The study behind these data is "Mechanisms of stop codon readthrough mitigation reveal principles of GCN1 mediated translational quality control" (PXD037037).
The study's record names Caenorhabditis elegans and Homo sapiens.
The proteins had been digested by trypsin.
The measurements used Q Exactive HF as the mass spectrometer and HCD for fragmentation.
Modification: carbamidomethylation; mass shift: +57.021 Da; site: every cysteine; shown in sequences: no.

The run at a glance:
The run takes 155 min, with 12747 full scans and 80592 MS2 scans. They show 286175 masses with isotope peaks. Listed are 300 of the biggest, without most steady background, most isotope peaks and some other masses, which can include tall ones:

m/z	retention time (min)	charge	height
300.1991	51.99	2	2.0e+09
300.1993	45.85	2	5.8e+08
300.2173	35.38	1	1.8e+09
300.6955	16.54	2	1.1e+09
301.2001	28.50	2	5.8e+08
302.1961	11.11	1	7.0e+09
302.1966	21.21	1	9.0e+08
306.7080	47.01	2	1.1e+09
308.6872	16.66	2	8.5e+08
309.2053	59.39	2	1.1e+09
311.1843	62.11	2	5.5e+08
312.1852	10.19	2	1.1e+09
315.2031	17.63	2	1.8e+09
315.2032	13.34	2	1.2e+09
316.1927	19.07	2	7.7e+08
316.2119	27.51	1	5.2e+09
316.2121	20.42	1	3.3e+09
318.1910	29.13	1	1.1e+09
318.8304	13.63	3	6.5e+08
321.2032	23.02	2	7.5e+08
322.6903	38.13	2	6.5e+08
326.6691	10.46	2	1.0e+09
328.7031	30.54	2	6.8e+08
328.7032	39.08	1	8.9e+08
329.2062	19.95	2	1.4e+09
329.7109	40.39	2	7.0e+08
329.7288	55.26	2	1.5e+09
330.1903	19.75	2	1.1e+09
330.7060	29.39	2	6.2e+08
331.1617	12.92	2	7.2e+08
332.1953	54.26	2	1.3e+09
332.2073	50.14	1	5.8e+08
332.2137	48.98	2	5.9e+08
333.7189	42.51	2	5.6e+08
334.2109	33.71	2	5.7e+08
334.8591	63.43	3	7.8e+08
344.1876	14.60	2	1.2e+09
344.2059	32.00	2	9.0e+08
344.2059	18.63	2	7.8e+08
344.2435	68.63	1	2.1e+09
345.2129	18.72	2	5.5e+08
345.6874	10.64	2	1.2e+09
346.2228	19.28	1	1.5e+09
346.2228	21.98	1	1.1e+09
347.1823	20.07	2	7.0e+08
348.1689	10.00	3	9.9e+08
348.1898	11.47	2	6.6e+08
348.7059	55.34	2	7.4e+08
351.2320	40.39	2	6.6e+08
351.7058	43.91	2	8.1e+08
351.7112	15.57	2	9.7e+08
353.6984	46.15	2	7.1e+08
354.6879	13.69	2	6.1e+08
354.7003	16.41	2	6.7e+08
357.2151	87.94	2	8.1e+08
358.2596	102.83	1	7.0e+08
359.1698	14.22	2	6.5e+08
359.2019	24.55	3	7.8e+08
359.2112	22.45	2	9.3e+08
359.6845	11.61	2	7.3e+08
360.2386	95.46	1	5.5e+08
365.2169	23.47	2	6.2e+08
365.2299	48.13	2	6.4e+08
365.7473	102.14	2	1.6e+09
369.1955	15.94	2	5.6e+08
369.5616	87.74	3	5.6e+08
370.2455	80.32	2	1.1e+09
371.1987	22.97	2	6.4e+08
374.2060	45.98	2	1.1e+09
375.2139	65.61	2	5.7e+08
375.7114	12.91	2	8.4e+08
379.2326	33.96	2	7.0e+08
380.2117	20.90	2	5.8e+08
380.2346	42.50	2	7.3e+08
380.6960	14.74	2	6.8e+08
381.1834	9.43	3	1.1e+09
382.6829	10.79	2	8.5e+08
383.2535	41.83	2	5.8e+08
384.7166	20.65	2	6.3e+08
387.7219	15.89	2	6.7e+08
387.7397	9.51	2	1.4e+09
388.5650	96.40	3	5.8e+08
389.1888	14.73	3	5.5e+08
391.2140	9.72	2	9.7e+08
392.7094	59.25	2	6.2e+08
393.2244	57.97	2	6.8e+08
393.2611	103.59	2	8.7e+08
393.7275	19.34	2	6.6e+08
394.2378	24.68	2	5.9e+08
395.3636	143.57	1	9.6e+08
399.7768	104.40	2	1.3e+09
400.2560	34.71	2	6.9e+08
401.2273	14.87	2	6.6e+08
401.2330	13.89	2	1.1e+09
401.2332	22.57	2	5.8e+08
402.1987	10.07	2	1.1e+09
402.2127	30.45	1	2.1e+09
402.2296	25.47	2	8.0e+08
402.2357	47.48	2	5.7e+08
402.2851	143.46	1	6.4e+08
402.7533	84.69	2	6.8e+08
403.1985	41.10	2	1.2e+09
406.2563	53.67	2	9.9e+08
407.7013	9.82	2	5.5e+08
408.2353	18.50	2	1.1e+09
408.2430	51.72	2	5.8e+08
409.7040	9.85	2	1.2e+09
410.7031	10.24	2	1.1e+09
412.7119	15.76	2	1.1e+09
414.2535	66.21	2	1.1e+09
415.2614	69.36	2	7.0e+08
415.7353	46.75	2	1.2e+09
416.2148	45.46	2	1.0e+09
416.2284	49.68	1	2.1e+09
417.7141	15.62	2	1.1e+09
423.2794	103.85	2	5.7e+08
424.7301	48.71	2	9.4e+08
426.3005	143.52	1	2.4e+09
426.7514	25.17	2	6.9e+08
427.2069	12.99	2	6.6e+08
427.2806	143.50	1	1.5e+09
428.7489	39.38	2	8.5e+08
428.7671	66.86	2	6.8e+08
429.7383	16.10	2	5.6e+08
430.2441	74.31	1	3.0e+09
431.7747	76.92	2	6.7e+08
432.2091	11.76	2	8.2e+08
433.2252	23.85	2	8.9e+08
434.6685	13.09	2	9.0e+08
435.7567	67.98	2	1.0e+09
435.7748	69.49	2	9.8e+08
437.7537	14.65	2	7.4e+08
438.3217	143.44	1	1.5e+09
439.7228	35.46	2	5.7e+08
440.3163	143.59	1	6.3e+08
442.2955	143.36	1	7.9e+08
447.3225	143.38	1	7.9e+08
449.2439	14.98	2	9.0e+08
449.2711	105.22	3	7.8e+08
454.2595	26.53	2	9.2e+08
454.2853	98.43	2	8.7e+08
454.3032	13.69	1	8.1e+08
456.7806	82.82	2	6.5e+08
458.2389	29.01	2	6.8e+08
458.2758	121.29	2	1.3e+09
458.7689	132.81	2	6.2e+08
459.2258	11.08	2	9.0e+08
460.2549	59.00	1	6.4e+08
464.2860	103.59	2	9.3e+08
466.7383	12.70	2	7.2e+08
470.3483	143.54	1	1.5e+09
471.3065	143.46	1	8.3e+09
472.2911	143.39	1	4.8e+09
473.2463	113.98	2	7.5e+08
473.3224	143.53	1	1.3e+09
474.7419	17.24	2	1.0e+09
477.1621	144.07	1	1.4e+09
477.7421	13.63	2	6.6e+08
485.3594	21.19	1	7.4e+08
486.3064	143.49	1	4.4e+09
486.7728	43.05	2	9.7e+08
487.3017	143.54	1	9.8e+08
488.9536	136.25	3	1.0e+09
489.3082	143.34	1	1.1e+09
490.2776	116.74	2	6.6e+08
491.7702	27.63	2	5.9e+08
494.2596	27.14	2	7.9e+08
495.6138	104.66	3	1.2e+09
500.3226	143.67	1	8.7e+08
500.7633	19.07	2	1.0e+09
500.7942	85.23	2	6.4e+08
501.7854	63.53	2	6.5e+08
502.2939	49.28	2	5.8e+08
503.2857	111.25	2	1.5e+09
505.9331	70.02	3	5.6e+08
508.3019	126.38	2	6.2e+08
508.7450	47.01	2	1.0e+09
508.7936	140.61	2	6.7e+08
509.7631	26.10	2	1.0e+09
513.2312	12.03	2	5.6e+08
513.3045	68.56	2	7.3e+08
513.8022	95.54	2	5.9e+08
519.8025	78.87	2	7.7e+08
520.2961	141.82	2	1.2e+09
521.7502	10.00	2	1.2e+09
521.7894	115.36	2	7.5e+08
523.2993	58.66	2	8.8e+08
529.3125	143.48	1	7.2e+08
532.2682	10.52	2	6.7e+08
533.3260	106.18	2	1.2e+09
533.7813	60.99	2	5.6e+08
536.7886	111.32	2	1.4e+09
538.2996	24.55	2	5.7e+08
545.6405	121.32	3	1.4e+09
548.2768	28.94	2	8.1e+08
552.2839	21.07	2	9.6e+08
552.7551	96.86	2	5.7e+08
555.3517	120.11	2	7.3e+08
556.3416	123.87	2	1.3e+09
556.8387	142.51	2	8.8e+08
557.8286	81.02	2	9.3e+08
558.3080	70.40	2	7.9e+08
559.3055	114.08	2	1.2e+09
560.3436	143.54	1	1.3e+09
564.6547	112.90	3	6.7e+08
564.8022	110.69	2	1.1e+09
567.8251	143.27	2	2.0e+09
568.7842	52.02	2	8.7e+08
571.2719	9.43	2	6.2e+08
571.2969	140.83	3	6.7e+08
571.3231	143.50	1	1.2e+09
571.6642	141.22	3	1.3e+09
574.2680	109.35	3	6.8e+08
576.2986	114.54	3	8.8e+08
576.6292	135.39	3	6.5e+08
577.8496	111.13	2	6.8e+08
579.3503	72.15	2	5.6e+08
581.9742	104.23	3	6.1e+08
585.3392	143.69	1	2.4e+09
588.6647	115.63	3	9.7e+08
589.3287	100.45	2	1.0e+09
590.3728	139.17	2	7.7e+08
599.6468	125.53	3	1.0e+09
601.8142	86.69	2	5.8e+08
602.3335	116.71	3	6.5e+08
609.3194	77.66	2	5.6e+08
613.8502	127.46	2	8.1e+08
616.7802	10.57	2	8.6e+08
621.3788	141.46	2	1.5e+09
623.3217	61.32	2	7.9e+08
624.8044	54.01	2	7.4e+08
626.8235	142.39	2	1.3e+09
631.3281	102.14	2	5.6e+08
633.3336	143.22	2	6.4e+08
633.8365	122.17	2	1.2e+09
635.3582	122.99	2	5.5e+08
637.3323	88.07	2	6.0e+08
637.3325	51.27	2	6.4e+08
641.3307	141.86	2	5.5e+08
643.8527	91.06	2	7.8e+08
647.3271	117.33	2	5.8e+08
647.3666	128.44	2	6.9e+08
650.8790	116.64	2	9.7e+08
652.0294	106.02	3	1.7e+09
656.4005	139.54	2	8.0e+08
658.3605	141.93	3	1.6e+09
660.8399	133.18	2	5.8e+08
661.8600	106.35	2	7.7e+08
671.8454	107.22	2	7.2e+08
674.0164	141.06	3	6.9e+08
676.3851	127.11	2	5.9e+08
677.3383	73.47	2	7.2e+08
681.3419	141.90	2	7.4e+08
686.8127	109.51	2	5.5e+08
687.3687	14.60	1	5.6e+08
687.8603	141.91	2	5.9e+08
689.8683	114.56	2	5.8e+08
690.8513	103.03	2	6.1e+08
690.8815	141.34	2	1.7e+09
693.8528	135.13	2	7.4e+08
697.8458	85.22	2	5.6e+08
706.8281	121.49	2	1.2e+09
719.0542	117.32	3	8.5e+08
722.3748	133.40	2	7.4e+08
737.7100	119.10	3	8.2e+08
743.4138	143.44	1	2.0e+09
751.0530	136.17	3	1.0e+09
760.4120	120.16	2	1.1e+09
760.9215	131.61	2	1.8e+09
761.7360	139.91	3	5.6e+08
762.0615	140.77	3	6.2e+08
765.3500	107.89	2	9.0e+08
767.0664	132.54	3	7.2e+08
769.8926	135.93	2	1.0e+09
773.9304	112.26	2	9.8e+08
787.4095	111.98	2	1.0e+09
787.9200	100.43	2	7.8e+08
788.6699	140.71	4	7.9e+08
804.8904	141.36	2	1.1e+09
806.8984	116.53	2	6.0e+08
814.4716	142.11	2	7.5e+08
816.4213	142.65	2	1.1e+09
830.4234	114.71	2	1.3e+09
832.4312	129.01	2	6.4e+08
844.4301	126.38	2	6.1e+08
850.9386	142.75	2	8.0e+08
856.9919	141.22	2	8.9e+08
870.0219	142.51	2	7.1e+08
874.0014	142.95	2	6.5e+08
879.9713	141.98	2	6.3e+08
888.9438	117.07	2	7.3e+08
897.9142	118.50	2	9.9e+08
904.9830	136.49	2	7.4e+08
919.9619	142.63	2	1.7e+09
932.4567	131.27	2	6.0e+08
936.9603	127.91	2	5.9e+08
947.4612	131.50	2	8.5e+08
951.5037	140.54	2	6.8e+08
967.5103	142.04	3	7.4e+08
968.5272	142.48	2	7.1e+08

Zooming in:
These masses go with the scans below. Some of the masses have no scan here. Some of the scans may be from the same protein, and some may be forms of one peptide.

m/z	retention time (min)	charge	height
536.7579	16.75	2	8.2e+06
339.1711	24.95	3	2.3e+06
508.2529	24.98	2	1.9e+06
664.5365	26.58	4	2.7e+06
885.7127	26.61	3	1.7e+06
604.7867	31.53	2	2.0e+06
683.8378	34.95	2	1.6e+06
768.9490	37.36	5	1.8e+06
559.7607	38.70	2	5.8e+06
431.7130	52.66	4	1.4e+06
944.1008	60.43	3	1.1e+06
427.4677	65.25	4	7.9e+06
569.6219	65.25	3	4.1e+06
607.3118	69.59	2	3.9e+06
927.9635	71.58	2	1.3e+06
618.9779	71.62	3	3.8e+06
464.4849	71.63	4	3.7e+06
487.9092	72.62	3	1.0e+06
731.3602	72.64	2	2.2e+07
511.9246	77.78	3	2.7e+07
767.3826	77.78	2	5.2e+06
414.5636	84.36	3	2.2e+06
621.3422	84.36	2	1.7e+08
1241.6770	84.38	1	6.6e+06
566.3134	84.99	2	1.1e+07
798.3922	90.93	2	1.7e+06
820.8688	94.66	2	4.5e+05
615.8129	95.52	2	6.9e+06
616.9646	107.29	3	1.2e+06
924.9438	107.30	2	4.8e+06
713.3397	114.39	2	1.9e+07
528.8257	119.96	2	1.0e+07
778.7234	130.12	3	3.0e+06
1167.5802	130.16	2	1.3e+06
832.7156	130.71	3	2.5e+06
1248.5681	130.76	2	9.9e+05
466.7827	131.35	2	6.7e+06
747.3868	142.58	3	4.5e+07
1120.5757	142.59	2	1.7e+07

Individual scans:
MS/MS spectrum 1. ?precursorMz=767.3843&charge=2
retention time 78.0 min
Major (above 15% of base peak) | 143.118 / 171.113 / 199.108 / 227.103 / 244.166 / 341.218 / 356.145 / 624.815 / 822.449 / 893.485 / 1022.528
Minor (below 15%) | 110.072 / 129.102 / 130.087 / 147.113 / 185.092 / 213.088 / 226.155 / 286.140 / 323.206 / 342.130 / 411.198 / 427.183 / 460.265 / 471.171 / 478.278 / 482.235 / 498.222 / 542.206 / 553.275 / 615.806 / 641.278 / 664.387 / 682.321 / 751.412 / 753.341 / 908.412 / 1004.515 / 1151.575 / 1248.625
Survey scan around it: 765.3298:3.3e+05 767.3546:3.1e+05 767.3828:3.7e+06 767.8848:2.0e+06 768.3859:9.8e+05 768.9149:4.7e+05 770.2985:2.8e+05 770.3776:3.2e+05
Best candidate: GLDPEEAASSVHPPK 99%
Interpreted peaks: 147.113: y1 +K, 244.166: y2 +P, 341.218: y3 +P, 478.278: y4 +H, 751.412: y7 +SSV, 822.449: y8 +A, 893.485: y9 +A, 1022.528: y10 +E, 1151.575: y11 +E, 1248.625: y12 +P, 624.815: y12^2, 171.113: b2 +GL, 286.140: b3 +D, 641.278: b6 +PEE, 129.102: y1-H2O, 130.087: y1-NH3, 226.155: y2-H2O, 323.206: y3-H2O, 460.265: y4-H2O, 1004.515: y10-H2O, 615.806: y12-H2O^2, 143.118: a2, 185.092: int(DP-CO), 199.108: int(PE-CO), 213.088: int(DP), 227.103: int(PE), 342.130: int(DPE), 356.145: int(PEE), 411.198: int(SSVH), 427.183: int(PEEA), 471.171: int(DPEE), 498.222: int(PEEAA), 110.072: immonium H

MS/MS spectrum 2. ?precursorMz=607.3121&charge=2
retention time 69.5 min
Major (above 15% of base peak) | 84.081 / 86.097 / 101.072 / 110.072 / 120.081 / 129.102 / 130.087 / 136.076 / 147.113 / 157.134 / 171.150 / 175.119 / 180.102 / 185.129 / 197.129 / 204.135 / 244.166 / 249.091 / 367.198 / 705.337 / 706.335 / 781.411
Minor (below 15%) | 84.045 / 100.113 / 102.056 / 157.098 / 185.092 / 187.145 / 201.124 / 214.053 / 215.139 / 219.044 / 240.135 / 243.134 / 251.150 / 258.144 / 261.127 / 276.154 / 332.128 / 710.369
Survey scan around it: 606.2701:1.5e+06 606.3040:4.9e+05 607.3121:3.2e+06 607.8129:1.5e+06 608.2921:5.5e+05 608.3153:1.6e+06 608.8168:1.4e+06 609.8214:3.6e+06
Best candidate: ALTM(ox)ATELYGK 99%
Interpreted peaks: 147.113: y1 +K, 204.135: y2 +G, 367.198: y3 +Y, 710.369: y6 +TEL, 781.411: y7 +A, 185.129: b2 +AL, 129.102: y1-H2O, 130.087: y1-NH3, 157.134: a2, 187.145: int(LT-CO), 197.129: int(LT-H2O), 215.139: int(LT), 243.134: int(EL), 249.091: int(TM(ox)), 84.045: immonium E-H2O, 84.081: immonium K-NH3, 86.097: immonium L/I, 102.056: immonium E, 136.076: immonium Y

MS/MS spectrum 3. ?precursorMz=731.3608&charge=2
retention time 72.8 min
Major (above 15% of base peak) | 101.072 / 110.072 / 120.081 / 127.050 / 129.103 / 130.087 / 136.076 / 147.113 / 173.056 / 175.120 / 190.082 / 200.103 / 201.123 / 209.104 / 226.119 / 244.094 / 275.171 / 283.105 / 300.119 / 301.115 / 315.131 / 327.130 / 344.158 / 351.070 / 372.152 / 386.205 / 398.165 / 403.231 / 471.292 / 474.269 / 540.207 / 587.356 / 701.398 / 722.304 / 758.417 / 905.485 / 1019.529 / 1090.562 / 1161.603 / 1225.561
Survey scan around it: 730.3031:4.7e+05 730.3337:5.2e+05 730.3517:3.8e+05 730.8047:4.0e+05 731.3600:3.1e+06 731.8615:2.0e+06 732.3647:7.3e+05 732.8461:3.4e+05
Best candidate: GDQAANFGNLAQGAK 99%
Interpreted peaks: 147.113: y1 +K, 275.171: y3 +GA, 403.231: y4 +Q, 474.269: y5 +A, 587.356: y6 +L, 701.398: y7 +N, 758.417: y8 +G, 905.485: y9 +F, 1019.529: y10 +N, 1090.562: y11 +A, 1161.603: y12 +A, 173.056: b2 +GD, 301.115: b3 +Q, 372.152: b4 +A, 129.103: y1-H2O, 130.087: y1-NH3, 201.123: y2-NH3, 386.205: y4-NH3, 283.105: b3-H2O, 540.207: b6-NH3, 344.158: a4, 200.103: int(QA), 244.094: int(DQ), 315.131: int(DQA), 101.072: immonium Q, 120.081: immonium F

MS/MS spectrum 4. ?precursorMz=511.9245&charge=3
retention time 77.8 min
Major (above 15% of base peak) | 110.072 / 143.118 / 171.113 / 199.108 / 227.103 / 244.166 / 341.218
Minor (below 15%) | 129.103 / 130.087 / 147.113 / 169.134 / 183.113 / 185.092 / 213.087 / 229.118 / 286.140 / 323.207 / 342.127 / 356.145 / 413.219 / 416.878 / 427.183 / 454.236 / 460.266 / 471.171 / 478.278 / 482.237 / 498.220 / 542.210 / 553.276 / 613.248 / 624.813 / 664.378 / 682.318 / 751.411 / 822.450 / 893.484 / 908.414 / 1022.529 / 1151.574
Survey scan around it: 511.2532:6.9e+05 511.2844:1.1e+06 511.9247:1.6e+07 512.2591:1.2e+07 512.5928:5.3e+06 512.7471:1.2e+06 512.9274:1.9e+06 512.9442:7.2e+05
The same neutral mass as scan 1, at another charge and at about the same time. The peaks in common include that scan's y3, y4, y7, y8, y9, y10, y11 and y12^2.
Best candidate: GLDPEEAASSVHPPK 99%
Interpreted peaks: 147.113: y1 +K, 244.166: y2 +P, 341.218: y3 +P, 478.278: y4 +H, 664.378: y6 +SV, 751.411: y7 +S, 822.450: y8 +A, 893.484: y9 +A, 1022.529: y10 +E, 1151.574: y11 +E, 624.813: y12^2 +P, 416.878: y12^3, 171.113: b2 +GL, 286.140: b3 +D, 129.103: y1-H2O, 130.087: y1-NH3, 323.207: y3-H2O, 460.266: y4-H2O, 143.118: a2, 185.092: int(DP-CO), 199.108: int(PE-CO), 213.087: int(DP), 227.103: int(PE), 229.118: int(LD), 356.145: int(PEE), 427.183: int(PEEA), 471.171: int(DPEE), 498.220: int(PEEAA), 110.072: immonium H

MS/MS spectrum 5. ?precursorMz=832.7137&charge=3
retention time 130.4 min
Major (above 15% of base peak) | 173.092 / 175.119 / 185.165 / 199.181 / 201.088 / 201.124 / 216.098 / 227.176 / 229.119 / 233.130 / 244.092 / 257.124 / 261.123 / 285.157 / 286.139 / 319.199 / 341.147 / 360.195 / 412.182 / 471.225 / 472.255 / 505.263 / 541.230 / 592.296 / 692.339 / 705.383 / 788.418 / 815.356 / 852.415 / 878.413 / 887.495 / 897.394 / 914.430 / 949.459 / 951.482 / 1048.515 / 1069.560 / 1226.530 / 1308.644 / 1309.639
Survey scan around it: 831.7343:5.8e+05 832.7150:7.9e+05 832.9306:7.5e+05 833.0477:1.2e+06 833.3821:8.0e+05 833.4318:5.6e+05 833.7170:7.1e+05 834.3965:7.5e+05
Best candidate: AEGSDVANAVLDGADCVM(ox)LSGETAK 90%
Interpreted peaks: 319.199: y3 +TAK, 505.263: y5 +GE, 592.296: y6 +S, 705.383: y7 +L, 852.415: y8 +M(ox), 951.482: y9 +V, 1226.530: y11 +DC, 201.088: b2 +AE, 815.356: b9, 914.430: b10 +V, 201.124: y2-NH3, 788.418: y8-CH4SO, 541.230: b6-H2O, 897.394: b10-NH3, 173.092: a2, 244.092: int(DGA), 257.124: int(ANA), 285.157: int(VAN), 286.139: int(DVA), 360.195: int(VM(ox)L)
Apparently also in the isolation window: IIEPYVAWGYPNNK/2 at m/z 832.43, with 227.176: b2, 472.255: y4, 692.339: y6, 878.413: y7, 949.459: y8, 1308.644: y11

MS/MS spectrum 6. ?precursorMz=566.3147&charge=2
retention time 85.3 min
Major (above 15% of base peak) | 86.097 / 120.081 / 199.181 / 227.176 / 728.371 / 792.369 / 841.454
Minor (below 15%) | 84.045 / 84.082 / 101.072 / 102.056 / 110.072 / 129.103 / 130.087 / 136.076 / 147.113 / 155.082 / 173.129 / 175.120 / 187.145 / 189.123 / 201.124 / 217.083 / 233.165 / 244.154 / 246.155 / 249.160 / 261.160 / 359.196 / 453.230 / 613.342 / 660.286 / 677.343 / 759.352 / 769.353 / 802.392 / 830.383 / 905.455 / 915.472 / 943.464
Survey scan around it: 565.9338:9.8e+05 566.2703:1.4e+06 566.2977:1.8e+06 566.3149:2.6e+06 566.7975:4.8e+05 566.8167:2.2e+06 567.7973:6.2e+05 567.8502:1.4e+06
Best candidate: LILN(deam)GM(ox)NIAR 98%
Interpreted peaks: 175.120: y1 +R, 246.155: y2 +A, 677.343: y6, 792.369: y7 +N(deam), 905.455: y8 +L, 453.230: y8^2, 227.176: b2 +LI, 613.342: y6-CH4SO, 728.371: y7-CH4SO, 841.454: y8-CH4SO, 199.181: a2, 86.097: immonium L/I

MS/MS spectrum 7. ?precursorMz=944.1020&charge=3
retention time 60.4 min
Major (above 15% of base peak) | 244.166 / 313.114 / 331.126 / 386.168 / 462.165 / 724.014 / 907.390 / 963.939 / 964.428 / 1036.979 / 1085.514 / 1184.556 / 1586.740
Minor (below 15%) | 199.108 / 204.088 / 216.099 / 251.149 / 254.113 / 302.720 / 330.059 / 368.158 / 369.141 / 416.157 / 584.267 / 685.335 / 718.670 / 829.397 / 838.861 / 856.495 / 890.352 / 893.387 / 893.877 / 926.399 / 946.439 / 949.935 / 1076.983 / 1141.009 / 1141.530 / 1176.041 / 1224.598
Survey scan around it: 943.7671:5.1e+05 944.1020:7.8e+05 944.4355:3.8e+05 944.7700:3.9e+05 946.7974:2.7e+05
Best candidate: AGSDMPTPPNSTSPHQSESNSPEHLPK selected as M+1 90%
Interpreted peaks: 244.166: y2 +PK, 1224.598: y11, 1586.740: y14 +PHQ, 1036.979: y19^2, 1085.514: y20^2 +P, 1184.556: y22^2 +PT, 216.099: b3 +AGS, 331.126: b4 +D, 462.165: b5 +M, 1076.983: y20-NH3^2, 1176.041: y22-NH3^2, 313.114: b4-H2O, 199.108: int(PT), 251.149: int(HL), 386.168: int(SNSP), 584.267: int(PPNSTS)

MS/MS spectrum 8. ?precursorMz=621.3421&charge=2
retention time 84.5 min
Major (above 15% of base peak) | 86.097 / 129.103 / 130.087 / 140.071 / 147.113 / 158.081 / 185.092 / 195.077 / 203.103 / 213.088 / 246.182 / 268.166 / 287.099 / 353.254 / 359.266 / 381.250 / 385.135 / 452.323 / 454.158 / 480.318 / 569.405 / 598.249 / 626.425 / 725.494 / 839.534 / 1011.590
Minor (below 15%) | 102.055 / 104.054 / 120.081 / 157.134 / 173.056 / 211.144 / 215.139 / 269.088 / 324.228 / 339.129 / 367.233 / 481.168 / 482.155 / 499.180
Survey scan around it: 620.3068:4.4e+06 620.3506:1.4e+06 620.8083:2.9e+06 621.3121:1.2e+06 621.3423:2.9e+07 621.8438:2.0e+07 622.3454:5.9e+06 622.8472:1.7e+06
Best candidate: ETGDNVGPLIVK 99%
Interpreted peaks: 147.113: y1 +K, 246.182: y2 +V, 359.266: y3 +I, 569.405: y5 +PL, 626.425: y6 +G, 725.494: y7 +V, 839.534: y8 +N, 1011.590: y10 +GD, 129.103: y1-H2O, 130.087: y1-NH3, 213.088: b2-H2O, 385.135: b4-H2O, 499.180: b5-H2O, 598.249: b6-H2O, 102.055: a1, 203.103: a2, 173.056: int(GD), 211.144: int(PL), 268.166: int(GPL), 287.099: int(GDN), 324.228: int(PLI), 367.233: int(VGPL), 381.250: int(GPLI), 86.097: immonium L/I

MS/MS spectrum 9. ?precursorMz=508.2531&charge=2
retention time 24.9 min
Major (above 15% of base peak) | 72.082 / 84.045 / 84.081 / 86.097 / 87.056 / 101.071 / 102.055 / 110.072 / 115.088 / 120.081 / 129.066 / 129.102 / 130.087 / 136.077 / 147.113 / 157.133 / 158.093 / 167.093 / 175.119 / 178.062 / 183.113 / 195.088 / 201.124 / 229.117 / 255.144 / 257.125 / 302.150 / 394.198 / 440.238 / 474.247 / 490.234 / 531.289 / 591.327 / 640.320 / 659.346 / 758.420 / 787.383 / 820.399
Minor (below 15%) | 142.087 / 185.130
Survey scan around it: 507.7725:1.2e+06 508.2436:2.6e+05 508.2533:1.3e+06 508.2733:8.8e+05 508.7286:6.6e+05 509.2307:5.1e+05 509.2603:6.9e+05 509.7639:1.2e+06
Best candidate: VEFAEHGAR 98%
Interpreted peaks: 175.119: y1 +R, 440.238: y4 +HGA, 640.320: y6 +AE, 787.383: y7 +F, 394.198: y7^2, 229.117: b2 +VE, 158.093: y1-NH3, 201.124: a2, 72.082: immonium V, 84.045: immonium E-H2O, 102.055: immonium E, 110.072: immonium H, 120.081: immonium F

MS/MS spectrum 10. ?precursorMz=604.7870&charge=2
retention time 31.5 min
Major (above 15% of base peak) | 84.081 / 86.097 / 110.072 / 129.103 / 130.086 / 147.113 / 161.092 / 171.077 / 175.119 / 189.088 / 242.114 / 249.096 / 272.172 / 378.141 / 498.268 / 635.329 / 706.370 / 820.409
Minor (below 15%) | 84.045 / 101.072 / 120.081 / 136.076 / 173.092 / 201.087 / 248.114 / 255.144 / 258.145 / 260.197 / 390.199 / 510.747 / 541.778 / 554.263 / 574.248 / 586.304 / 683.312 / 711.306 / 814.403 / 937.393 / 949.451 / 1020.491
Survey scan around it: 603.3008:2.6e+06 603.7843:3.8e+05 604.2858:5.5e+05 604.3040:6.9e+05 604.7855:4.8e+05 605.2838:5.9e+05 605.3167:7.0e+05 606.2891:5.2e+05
Best candidate: TSAENAHPEPR 99%
Interpreted peaks: 175.119: y1 +R, 272.172: y2 +P, 498.268: y4 +PE, 635.329: y5 +H, 706.370: y6 +A, 820.409: y7 +N, 949.451: y8 +E, 1020.491: y9 +A, 510.747: y9^2, 554.263: y10^2 +S, 189.088: b2 +TS, 574.248: b6, 711.306: b7 +H, 937.393: b9 +PE, 255.144: y2-NH3, 171.077: b2-H2O, 242.114: b3-H2O, 161.092: a2, 683.312: a7, 173.092: int(AE-CO), 201.087: int(AE), 84.045: immonium E-H2O, 110.072: immonium H

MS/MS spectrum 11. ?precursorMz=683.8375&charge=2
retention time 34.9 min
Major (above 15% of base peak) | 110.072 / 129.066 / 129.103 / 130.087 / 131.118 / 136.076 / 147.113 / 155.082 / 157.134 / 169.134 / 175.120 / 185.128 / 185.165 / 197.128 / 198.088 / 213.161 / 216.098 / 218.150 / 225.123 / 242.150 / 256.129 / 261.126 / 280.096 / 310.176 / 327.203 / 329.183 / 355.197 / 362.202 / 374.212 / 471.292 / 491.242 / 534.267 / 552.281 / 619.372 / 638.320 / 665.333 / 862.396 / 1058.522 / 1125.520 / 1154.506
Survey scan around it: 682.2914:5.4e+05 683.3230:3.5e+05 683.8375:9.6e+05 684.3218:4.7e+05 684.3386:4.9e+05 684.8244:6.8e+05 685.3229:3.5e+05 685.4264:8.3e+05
Best candidate: LQSGTNQFESQK 99%
Interpreted peaks: 147.113: y1 +K, 362.202: y3 +SQ, 491.242: y4 +E, 638.320: y5 +F, 1125.520: y10, 242.150: b2 +LQ, 329.183: b3 +S, 129.103: y1-H2O, 130.087: y1-NH3, 225.123: b2-NH3

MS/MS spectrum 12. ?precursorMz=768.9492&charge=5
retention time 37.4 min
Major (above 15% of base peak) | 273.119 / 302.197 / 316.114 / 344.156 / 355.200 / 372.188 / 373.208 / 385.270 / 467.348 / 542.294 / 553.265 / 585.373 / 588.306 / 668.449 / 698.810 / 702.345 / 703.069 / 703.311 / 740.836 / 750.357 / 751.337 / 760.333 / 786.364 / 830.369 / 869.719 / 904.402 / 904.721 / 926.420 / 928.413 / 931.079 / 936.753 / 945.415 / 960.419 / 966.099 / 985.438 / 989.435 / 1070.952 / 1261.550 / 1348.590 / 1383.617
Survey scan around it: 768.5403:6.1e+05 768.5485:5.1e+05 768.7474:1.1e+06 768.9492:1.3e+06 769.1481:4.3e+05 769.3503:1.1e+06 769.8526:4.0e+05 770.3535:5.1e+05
Best candidate: VVSGQAEDASSPSQQVQHTQDSSHSSTQNENSQPEK selected as M+2 90%
Interpreted peaks: 373.208: y3 +PEK, 588.306: y5 +SQ, 702.345: y6 +N, 945.415: y8 +NE, 1261.550: y11 +STQ, 1348.590: y12 +S, 830.369: y15^2 +SSH, 1070.952: y19^2, 904.402: y24^3, 936.753: y25^3 +P, 542.294: b6, 786.364: b8 +ED, 1383.617: b27^2, 355.200: y3-H2O, 928.413: y8-NH3, 926.420: b10-H2O, 273.119: int(SGQ), 316.114: int(AED), 344.156: int(SQQ), 372.188: int(VSGQ)

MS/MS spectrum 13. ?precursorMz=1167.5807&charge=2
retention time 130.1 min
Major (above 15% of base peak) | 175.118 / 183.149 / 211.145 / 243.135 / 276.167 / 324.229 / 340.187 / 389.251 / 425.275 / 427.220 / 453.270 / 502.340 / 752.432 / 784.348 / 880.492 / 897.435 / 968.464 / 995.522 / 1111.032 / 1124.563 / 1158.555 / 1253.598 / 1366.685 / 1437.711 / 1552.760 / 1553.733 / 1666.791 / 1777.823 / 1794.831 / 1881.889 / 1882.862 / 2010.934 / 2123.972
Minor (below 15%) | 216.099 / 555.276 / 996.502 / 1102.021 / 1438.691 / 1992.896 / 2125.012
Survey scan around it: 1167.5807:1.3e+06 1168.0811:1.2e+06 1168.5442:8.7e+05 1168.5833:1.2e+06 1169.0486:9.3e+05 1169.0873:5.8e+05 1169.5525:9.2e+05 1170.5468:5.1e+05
Best candidate: LPLESQNDALEEDQSYIITR 99%
Interpreted peaks: 175.118: y1 +R, 276.167: y2 +T, 389.251: y3 +I, 502.340: y4 +I, 752.432: y6 +SY, 880.492: y7 +Q, 995.522: y8 +D, 1124.563: y9 +E, 1253.598: y10 +E, 1366.685: y11 +L, 1437.711: y12 +A, 1552.760: y13 +D, 1666.791: y14 +N, 1794.831: y15 +Q, 1881.889: y16 +S, 2010.934: y17 +E, 2123.972: y18 +L, 1111.032: y19^2 +P, 211.145: b2 +LP, 324.229: b3 +L, 453.270: b4 +E, 897.435: b8, 968.464: b9 +A, 1777.823: y15-NH3, 1992.896: y17-H2O, 1102.021: y19-H2O^2, 183.149: a2, 425.275: a4, 1158.555: precursor-H2O^2, 216.099: int(SQ), 243.135: int(LE), 340.187: int(PLE), 427.220: int(PLES), 555.276: int(PLESQ)

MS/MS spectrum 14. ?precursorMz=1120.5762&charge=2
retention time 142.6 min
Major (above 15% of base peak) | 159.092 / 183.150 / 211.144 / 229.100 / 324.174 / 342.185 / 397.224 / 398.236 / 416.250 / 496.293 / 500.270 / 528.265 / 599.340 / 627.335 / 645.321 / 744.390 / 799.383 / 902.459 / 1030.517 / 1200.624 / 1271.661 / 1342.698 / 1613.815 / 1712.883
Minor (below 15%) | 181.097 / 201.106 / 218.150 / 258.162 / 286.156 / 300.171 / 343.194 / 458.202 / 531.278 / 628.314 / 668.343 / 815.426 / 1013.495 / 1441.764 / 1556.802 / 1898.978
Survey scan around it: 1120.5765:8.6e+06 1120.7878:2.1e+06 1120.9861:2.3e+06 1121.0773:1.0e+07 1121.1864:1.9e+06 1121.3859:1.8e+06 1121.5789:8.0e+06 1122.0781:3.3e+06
Best candidate: MPIWVGDVAAGIQSAVNDPTAK 99%
Interpreted peaks: 218.150: y2 +AK, 416.250: y4 +PT, 531.278: y5 +D, 645.321: y6 +N, 744.390: y7 +V, 815.426: y8 +A, 902.459: y9 +S, 1030.517: y10 +Q, 1200.624: y12 +GI, 1271.661: y13 +A, 1342.698: y14 +A, 1441.764: y15 +V, 1556.802: y16 +D, 1613.815: y17 +G, 1712.883: y18 +V, 1898.978: y19 +W, 229.100: b2 +MP, 342.185: b3 +I, 528.265: b4 +W, 627.335: b5 +V, 799.383: b7 +GD, 398.236: y4-H2O, 1013.495: y10-NH3, 324.174: b3-H2O, 201.106: a2, 500.270: a4, 599.340: a5, 183.150: int(PI-CO), 211.144: int(PI), 258.162: int(WV-CO), 286.156: int(WV), 300.171: int(IW), 397.224: int(PIW), 458.202: int(WVGD), 496.293: int(PIWV), 668.343: int(PIWVGD), 159.092: immonium W

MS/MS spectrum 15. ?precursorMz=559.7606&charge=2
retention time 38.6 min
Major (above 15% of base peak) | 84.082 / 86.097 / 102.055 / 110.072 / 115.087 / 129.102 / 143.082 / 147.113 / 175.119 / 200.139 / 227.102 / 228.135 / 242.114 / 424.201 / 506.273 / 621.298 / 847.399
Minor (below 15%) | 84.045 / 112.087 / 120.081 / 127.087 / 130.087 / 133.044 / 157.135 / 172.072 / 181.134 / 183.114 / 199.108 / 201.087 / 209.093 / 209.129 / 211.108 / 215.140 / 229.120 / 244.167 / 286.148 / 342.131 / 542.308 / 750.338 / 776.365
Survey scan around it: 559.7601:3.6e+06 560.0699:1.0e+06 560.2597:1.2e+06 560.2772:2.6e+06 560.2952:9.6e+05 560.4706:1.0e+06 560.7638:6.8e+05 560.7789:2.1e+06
Best candidate: AAEPEDPYAR 99%
Interpreted peaks: 175.119: y1 +R, 506.273: y4 +PYA, 621.298: y5 +D, 750.338: y6 +E, 847.399: y7 +P, 424.201: y7^2, 143.082: b2 +AA, 115.087: a2, 199.108: int(EP-CO), 201.087: int(AE), 209.093: int(EP-H2O), 227.102: int(EP), 342.131: int(PED), 84.045: immonium E-H2O, 102.055: immonium E, 112.087: immonium R-NH3

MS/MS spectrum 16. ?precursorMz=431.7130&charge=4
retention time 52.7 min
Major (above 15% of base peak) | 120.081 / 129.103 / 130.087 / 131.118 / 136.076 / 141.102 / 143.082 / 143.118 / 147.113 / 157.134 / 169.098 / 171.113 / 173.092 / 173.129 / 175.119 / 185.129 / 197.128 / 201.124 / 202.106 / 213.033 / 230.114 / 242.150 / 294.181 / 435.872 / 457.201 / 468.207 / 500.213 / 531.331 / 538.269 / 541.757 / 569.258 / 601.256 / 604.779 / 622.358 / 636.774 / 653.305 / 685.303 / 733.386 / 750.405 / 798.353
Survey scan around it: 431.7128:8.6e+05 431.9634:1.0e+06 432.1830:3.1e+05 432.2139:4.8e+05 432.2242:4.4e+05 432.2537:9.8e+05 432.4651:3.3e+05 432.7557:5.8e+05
Best candidate: no confident match

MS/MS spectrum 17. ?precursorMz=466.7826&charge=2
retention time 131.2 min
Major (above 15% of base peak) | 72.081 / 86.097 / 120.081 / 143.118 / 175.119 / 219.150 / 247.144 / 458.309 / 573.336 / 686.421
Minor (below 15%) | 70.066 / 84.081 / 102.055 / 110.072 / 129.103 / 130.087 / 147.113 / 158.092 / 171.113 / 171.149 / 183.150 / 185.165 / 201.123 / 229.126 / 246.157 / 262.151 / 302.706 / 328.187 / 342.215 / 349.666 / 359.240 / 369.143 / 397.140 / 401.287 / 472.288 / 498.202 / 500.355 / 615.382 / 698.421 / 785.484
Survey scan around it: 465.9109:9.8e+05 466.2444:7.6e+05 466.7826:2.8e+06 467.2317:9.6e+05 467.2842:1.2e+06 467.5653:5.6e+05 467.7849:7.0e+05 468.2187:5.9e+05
Best candidate: FVLDVLAR 99%
Interpreted peaks: 175.119: y1 +R, 246.157: y2 +A, 359.240: y3 +L, 458.309: y4 +V, 573.336: y5 +D, 686.421: y6 +L, 785.484: y7 +V, 247.144: b2 +FV, 158.092: y1-NH3, 342.215: b3-H2O, 219.150: a2, 328.187: int(VLD), 72.081: immonium V, 86.097: immonium L/I, 120.081: immonium F

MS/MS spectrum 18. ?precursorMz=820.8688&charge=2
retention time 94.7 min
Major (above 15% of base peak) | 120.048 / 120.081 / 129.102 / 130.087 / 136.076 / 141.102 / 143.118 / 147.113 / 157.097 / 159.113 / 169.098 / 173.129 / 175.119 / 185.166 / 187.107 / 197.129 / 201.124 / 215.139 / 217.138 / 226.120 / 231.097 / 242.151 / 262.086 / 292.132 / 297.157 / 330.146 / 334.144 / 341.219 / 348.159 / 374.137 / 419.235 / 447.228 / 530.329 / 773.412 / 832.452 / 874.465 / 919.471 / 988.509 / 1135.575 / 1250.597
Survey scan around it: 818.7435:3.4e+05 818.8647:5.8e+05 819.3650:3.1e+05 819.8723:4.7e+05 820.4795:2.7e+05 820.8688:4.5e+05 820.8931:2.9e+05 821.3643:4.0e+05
Best candidate: M(ox)NEDFNTGADLIER 99%
Interpreted peaks: 175.119: y1 +R, 530.329: y4 +LIE, 773.412: y7 +GAD, 874.465: y8 +T, 988.509: y9 +N, 1135.575: y10 +F, 1250.597: y11 +D, 262.086: b2 +M(ox)N, 120.048: a1, 120.081: immonium F

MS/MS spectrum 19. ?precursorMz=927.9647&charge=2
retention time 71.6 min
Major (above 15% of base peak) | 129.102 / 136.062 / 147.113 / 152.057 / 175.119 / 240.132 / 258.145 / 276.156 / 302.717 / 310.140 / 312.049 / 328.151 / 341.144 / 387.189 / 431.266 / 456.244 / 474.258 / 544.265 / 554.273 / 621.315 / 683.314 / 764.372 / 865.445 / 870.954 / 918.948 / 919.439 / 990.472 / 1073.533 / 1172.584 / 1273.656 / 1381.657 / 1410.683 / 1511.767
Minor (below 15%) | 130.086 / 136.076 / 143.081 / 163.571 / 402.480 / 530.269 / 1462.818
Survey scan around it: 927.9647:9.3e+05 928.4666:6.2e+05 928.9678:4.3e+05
Best candidate: NTQTHTVHAPFFPTEK 99%
Interpreted peaks: 147.113: y1 +K, 276.156: y2 +E, 474.258: y4 +PT, 621.315: y5 +F, 865.445: y7 +PF, 1073.533: y9 +HA, 1273.656: y11 +TV, 1511.767: y13 +TH, 870.954: y15^2 +TQ, 683.314: b6, 919.439: b8 +VH, 990.472: b9 +A, 544.265: b10^2 +P, 1381.657: b12 +FF, 129.102: y1-H2O, 130.086: y1-NH3, 258.145: y2-H2O, 456.244: y4-H2O, 764.372: b7-H2O, 918.948: precursor-H2O^2, 310.140: int(PTE-H2O), 328.151: int(PTE)

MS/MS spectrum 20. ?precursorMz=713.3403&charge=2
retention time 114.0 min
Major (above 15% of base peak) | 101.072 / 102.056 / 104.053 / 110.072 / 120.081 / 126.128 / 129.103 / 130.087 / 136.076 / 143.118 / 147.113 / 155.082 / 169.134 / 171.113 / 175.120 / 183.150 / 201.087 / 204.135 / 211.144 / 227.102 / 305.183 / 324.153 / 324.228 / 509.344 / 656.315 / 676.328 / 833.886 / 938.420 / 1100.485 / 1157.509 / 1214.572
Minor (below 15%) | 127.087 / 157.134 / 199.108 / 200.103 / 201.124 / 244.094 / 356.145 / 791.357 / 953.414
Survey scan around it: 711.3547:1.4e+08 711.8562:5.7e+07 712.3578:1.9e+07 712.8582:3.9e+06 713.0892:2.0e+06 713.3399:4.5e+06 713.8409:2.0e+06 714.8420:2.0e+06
Best candidate: unassigned

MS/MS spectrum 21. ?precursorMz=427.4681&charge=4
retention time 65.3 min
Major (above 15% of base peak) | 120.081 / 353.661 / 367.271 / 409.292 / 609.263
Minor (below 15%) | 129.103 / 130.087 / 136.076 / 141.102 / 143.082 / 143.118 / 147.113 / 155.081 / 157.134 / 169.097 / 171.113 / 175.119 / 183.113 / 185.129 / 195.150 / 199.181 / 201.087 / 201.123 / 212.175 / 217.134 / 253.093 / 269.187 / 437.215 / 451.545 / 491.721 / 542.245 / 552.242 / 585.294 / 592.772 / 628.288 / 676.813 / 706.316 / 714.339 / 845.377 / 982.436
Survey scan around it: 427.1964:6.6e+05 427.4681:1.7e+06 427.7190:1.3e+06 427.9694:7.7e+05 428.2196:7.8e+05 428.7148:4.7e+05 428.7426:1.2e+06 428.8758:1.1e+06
Best candidate: LAAVPATTHMEHLCR 99%
Interpreted peaks: 175.119: y1 +R, 585.294: y4 +HLC, 714.339: y5 +E, 845.377: y6 +M, 982.436: y7 +H, 491.721: y7^2, 542.245: y8^2 +T, 592.772: y9^2 +T, 628.288: y10^2 +A, 676.813: y11^2 +P, 451.545: y11^3, 185.129: b2 +LA, 157.134: a2

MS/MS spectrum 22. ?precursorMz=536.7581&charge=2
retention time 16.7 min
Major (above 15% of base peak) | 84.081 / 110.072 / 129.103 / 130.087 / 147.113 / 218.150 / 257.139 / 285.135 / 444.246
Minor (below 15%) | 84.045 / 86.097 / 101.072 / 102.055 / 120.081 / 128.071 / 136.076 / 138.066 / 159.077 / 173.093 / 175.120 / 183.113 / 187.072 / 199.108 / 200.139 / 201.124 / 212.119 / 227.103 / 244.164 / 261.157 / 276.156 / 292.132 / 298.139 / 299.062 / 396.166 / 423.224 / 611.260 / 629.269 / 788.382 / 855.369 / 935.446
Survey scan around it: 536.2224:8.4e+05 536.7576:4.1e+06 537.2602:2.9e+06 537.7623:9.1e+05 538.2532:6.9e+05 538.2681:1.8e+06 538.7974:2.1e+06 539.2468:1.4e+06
Best candidate: HFENTPEAK 99%
Interpreted peaks: 147.113: y1 +K, 218.150: y2 +A, 444.246: y4 +PE, 788.382: y7 +ENT, 935.446: y8 +F, 285.135: b2 +HF, 629.269: b5 +ENT, 855.369: b7 +PE, 129.103: y1-H2O, 130.087: y1-NH3, 200.139: y2-H2O, 201.124: y2-NH3, 396.166: b3-H2O, 611.260: b5-H2O, 257.139: a2, 199.108: int(TP), 227.103: int(PE), 298.139: int(PEA), 84.045: immonium E-H2O, 84.081: immonium K-NH3, 102.055: immonium E, 110.072: immonium H, 120.081: immonium F

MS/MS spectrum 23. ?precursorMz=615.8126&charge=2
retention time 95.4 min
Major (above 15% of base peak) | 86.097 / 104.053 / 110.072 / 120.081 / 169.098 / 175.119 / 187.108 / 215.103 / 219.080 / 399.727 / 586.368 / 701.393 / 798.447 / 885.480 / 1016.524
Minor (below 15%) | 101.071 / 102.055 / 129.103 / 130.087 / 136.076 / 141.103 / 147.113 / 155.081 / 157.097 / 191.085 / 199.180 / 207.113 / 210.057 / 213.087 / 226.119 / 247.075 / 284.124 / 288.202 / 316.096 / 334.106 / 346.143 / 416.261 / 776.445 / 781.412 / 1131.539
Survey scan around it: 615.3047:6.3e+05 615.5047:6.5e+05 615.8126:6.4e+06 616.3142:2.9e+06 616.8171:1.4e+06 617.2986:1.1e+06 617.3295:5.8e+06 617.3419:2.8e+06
Best candidate: VDMSPDGLQIR 99%
Interpreted peaks: 175.119: y1 +R, 288.202: y2 +I, 416.261: y3 +Q, 586.368: y5 +GL, 701.393: y6 +D, 798.447: y7 +P, 399.727: y7^2, 885.480: y8 +S, 1016.524: y9 +M, 1131.539: y10 +D, 215.103: b2 +VD, 346.143: b3 +M, 187.108: a2, 191.085: int(MS-CO), 213.087: int(PD), 219.080: int(MS), 247.075: int(DM), 316.096: int(DMS-H2O), 334.106: int(DMS), 86.097: immonium L/I, 101.071: immonium Q, 104.053: immonium M

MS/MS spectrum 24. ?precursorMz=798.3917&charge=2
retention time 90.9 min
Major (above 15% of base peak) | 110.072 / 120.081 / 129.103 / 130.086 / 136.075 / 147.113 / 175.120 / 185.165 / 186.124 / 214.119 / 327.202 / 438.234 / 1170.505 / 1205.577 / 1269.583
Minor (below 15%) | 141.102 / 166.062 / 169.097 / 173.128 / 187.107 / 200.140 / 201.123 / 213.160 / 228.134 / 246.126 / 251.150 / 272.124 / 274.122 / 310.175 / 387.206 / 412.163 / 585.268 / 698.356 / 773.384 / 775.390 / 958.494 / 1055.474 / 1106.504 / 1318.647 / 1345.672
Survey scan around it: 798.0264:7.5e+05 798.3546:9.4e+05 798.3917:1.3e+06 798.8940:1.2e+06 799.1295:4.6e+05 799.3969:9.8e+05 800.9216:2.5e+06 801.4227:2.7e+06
Best candidate: NVLVDNNELM(ox)GAYK 99%
Interpreted peaks: 147.113: y1 +K, 310.175: y2 +Y, 438.234: y4 +GA, 585.268: y5 +M(ox), 698.356: y6 +L, 1055.474: y9 +NNE, 1170.505: y10 +D, 1269.583: y11 +V, 214.119: b2 +NV, 327.202: b3 +L, 129.103: y1-H2O, 130.086: y1-NH3, 1106.504: y10-CH4SO, 1205.577: y11-CH4SO, 186.124: a2, 185.165: int(VL-CO), 213.160: int(VL), 136.075: immonium Y

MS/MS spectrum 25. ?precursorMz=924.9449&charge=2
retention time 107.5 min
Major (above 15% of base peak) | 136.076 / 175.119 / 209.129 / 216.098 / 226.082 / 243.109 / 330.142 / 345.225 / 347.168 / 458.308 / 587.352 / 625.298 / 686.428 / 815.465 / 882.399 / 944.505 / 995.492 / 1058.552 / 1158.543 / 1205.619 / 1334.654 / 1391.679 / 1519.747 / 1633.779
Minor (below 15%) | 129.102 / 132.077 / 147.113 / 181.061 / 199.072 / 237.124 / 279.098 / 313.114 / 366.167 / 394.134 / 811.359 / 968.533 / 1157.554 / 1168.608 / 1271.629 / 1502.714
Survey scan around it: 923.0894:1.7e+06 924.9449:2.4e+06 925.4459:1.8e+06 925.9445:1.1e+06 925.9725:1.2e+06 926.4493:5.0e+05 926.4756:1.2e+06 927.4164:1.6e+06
Best candidate: SQNQGEFNEEVEIGLR 99%
Interpreted peaks: 175.119: y1 +R, 345.225: y3 +GL, 458.308: y4 +I, 587.352: y5 +E, 686.428: y6 +V, 815.465: y7 +E, 944.505: y8 +E, 1058.552: y9 +N, 1205.619: y10 +F, 1334.654: y11 +E, 1391.679: y12 +G, 1519.747: y13 +Q, 1633.779: y14 +N, 216.098: b2 +SQ, 330.142: b3 +N, 1502.714: y13-NH3, 199.072: b2-NH3, 313.114: b3-NH3, 243.109: int(QN)

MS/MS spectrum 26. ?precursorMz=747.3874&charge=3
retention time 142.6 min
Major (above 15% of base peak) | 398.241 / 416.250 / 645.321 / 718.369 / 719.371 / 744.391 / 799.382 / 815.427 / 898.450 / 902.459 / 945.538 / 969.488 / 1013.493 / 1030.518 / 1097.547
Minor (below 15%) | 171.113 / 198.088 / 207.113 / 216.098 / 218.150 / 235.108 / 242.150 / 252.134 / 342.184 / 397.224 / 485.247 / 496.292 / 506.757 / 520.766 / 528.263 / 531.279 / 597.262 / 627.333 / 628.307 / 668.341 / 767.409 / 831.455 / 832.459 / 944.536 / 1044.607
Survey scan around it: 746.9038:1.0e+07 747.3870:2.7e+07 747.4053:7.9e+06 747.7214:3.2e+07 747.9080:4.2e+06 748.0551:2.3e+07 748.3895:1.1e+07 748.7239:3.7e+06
Same neutral mass as scan 14, at another charge and at about the same time. Recurring here: that scan's y2, y4, y5, y6, y7, y8, y9 and y10.
Best candidate: MPIWVGDVAAGIQSAVNDPTAK 99%
Interpreted peaks: 218.150: y2 +AK, 416.250: y4 +PT, 531.279: y5 +D, 645.321: y6 +N, 744.391: y7 +V, 815.427: y8 +A, 902.459: y9 +S, 1030.518: y10 +Q, 342.184: b3 +MPI, 528.263: b4 +W, 627.333: b5 +V, 799.382: b7 +GD, 898.450: b8 +V, 969.488: b9 +A, 1097.547: b11 +AG, 398.241: y4-H2O, 1013.493: y10-NH3, 506.757: y10-H2O^2, 171.113: int(VA), 198.088: int(QS-H2O), 216.098: int(QS), 242.150: int(IQ), 397.224: int(PIW), 496.292: int(PIWV), 668.341: int(PIWVGD)

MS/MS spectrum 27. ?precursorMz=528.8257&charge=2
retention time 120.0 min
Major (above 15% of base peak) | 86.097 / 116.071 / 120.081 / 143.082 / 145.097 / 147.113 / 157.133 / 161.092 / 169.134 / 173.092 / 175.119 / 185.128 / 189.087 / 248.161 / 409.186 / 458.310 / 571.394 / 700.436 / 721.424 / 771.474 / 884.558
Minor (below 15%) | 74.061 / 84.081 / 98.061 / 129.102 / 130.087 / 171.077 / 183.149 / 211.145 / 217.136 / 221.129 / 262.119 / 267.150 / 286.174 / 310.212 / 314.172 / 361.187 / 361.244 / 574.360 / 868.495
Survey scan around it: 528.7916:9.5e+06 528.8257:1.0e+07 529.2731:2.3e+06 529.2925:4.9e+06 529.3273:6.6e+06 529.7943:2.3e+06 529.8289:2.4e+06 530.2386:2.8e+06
Best candidate: TAIAELAVLR 99%
Interpreted peaks: 175.119: y1 +R, 458.310: y4 +AVL, 571.394: y5 +L, 700.436: y6 +E, 771.474: y7 +A, 884.558: y8 +I, 173.092: b2 +TA, 286.174: b3 +I, 74.061: a1, 145.097: a2, 157.133: int(AI-CO), 185.128: int(AI), 314.172: int(IAE), 86.097: immonium L/I
Apparently also in the isolation window: STFFNVLTK/2 at m/z 528.79, with 147.113: y1, 189.087: b2, 248.161: y2, 361.244: y3, 574.360: y5, 721.424: y6, 868.495: y7

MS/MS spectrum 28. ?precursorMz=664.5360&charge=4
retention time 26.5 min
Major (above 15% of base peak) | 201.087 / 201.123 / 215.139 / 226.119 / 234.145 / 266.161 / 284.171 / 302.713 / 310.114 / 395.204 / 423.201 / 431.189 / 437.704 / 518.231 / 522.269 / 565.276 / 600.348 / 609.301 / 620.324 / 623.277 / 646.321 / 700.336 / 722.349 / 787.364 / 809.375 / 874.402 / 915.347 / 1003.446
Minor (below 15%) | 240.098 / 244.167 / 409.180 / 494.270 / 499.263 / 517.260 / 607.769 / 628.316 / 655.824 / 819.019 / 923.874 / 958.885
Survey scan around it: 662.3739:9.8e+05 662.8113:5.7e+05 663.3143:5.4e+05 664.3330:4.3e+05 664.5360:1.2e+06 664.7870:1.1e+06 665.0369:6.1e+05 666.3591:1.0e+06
Best candidate: AELN(deam)GHVSPSNSDDNNESSSNSQHK 85% or another sequence or form 15%
Interpreted peaks: 284.171: y2 +HK, 499.263: y4 +SQ, 700.336: y6 +SN, 787.364: y7 +S, 874.402: y8 +S, 437.704: y8^2, 1003.446: y9 +E, 923.874: y17^2, 819.019: y23^3, 201.087: b2 +AE, 623.277: b6, 722.349: b7 +V, 809.375: b8 +S, 266.161: y2-H2O, 395.204: y3-NH3, 958.885: y18-NH3^2, 310.114: int(N(deam)GH), 409.180: int(N(deam)GHV), 423.201: int(LN(deam)GH)

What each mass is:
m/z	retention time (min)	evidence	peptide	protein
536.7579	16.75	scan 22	HFENTPEAK	snrp-200
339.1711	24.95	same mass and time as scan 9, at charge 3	VEFAEHGAR	clik-3
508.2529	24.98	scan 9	VEFAEHGAR	clik-3
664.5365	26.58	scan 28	AELN(deam)GHVSPSNSDDNNESSSNSQHK	larp-1
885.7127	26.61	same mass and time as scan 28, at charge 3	AELN(deam)GHVSPSNSDDNNESSSNSQHK	larp-1
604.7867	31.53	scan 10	TSAENAHPEPR	nduf-9
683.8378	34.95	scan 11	LQSGTNQFESQK	clik-3
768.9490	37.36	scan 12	VVSGQAEDASSPSQQVQHTQDSSHSSTQNENSQPEK selected as M+2	larp-1
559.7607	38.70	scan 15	AAEPEDPYAR	hrpf-1
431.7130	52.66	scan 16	unlabelled	-
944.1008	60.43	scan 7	AGSDMPTPPNSTSPHQSESNSPEHLPK selected as M+1	larp-1
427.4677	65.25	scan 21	LAAVPATTHMEHLCR	pyk-1
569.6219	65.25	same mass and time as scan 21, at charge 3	LAAVPATTHMEHLCR	pyk-1
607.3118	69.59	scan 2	ALTM(ox)ATELYGK	nduf-9
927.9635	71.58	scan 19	NTQTHTVHAPFFPTEK	dnj-29
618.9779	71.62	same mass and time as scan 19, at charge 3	NTQTHTVHAPFFPTEK	dnj-29
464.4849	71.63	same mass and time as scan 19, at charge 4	NTQTHTVHAPFFPTEK	dnj-29
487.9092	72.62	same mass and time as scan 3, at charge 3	GDQAANFGNLAQGAK	tnt-2
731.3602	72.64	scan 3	GDQAANFGNLAQGAK	tnt-2
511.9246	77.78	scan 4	GLDPEEAASSVHPPK	tnt-2
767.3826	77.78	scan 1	GLDPEEAASSVHPPK	tnt-2
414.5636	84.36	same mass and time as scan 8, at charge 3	ETGDNVGPLIVK	klp-17
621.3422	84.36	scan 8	ETGDNVGPLIVK	klp-17
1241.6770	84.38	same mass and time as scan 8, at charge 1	ETGDNVGPLIVK	klp-17
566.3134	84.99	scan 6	LILN(deam)GM(ox)NIAR	pyk-1
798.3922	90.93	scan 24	NVLVDNNELM(ox)GAYK	snrp-200
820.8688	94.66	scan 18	M(ox)NEDFNTGADLIER	Nulp1-pending protein (P90919)
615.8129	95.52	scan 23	VDMSPDGLQIR	larp-1
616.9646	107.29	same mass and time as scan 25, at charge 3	SQNQGEFNEEVEIGLR	larp-1
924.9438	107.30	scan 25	SQNQGEFNEEVEIGLR	larp-1
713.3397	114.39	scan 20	unlabelled	-
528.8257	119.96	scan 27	TAIAELAVLR	snrp-200
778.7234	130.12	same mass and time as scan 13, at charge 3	LPLESQNDALEEDQSYIITR	dnj-29
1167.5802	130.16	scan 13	LPLESQNDALEEDQSYIITR	dnj-29
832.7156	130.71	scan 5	AEGSDVANAVLDGADCVM(ox)LSGETAK	pyk-1
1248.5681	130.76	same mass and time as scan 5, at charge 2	AEGSDVANAVLDGADCVM(ox)LSGETAK	pyk-1
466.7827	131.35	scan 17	FVLDVLAR	pro-2
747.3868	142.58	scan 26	MPIWVGDVAAGIQSAVNDPTAK	nduf-9
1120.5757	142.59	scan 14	MPIWVGDVAAGIQSAVNDPTAK	nduf-9

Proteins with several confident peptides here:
- Scans 1, 3 and 4: 2 peptides of Troponin T (tnt-2, Q7Z072). These scans cover residues 193-207 and 292-306 of its 428 residues.
- Scans 2, 10, 14 and 26: 3 peptides of NADH dehydrogenase [ubiquinone] 1 alpha subcomplex subunit 9, mitochondrial (nduf-9, Q9N3H3). These scans cover residues 29-39, 254-275 and 322-332 of its 431 residues.
- Scans 5, 6 and 21: 3 peptides of Pyruvate kinase (pyk-1, B7WNA0). These scans cover residues 404-418, 450-459 and 725-749 of its 913 residues.
- Scans 7, 12, 23, 25 and 28: 5 peptides of La-related protein 1 (larp-1, D5MCN2). These scans cover residues 13-48, 228-252, 359-385, 643-653 and 823-838 of its 1150 residues.
- Scans 9 and 11: 2 peptides of CaLponIn-liKe proteins (clik-3, O61848). These scans cover residues 100-111 and 126-134 of its 202 residues.
- Scans 13 and 19: 2 peptides of J domain-containing protein (dnj-29, Q9U1V9). These scans cover residues 315-334 and 626-641 of its 752 residues.
- Scans 22, 24 and 27: 3 peptides of U5 small nuclear ribonucleoprotein 200 kDa helicase (snrp-200, Q9U2G0). These scans cover residues 85-98 and 1351-1369 of its 2145 residues.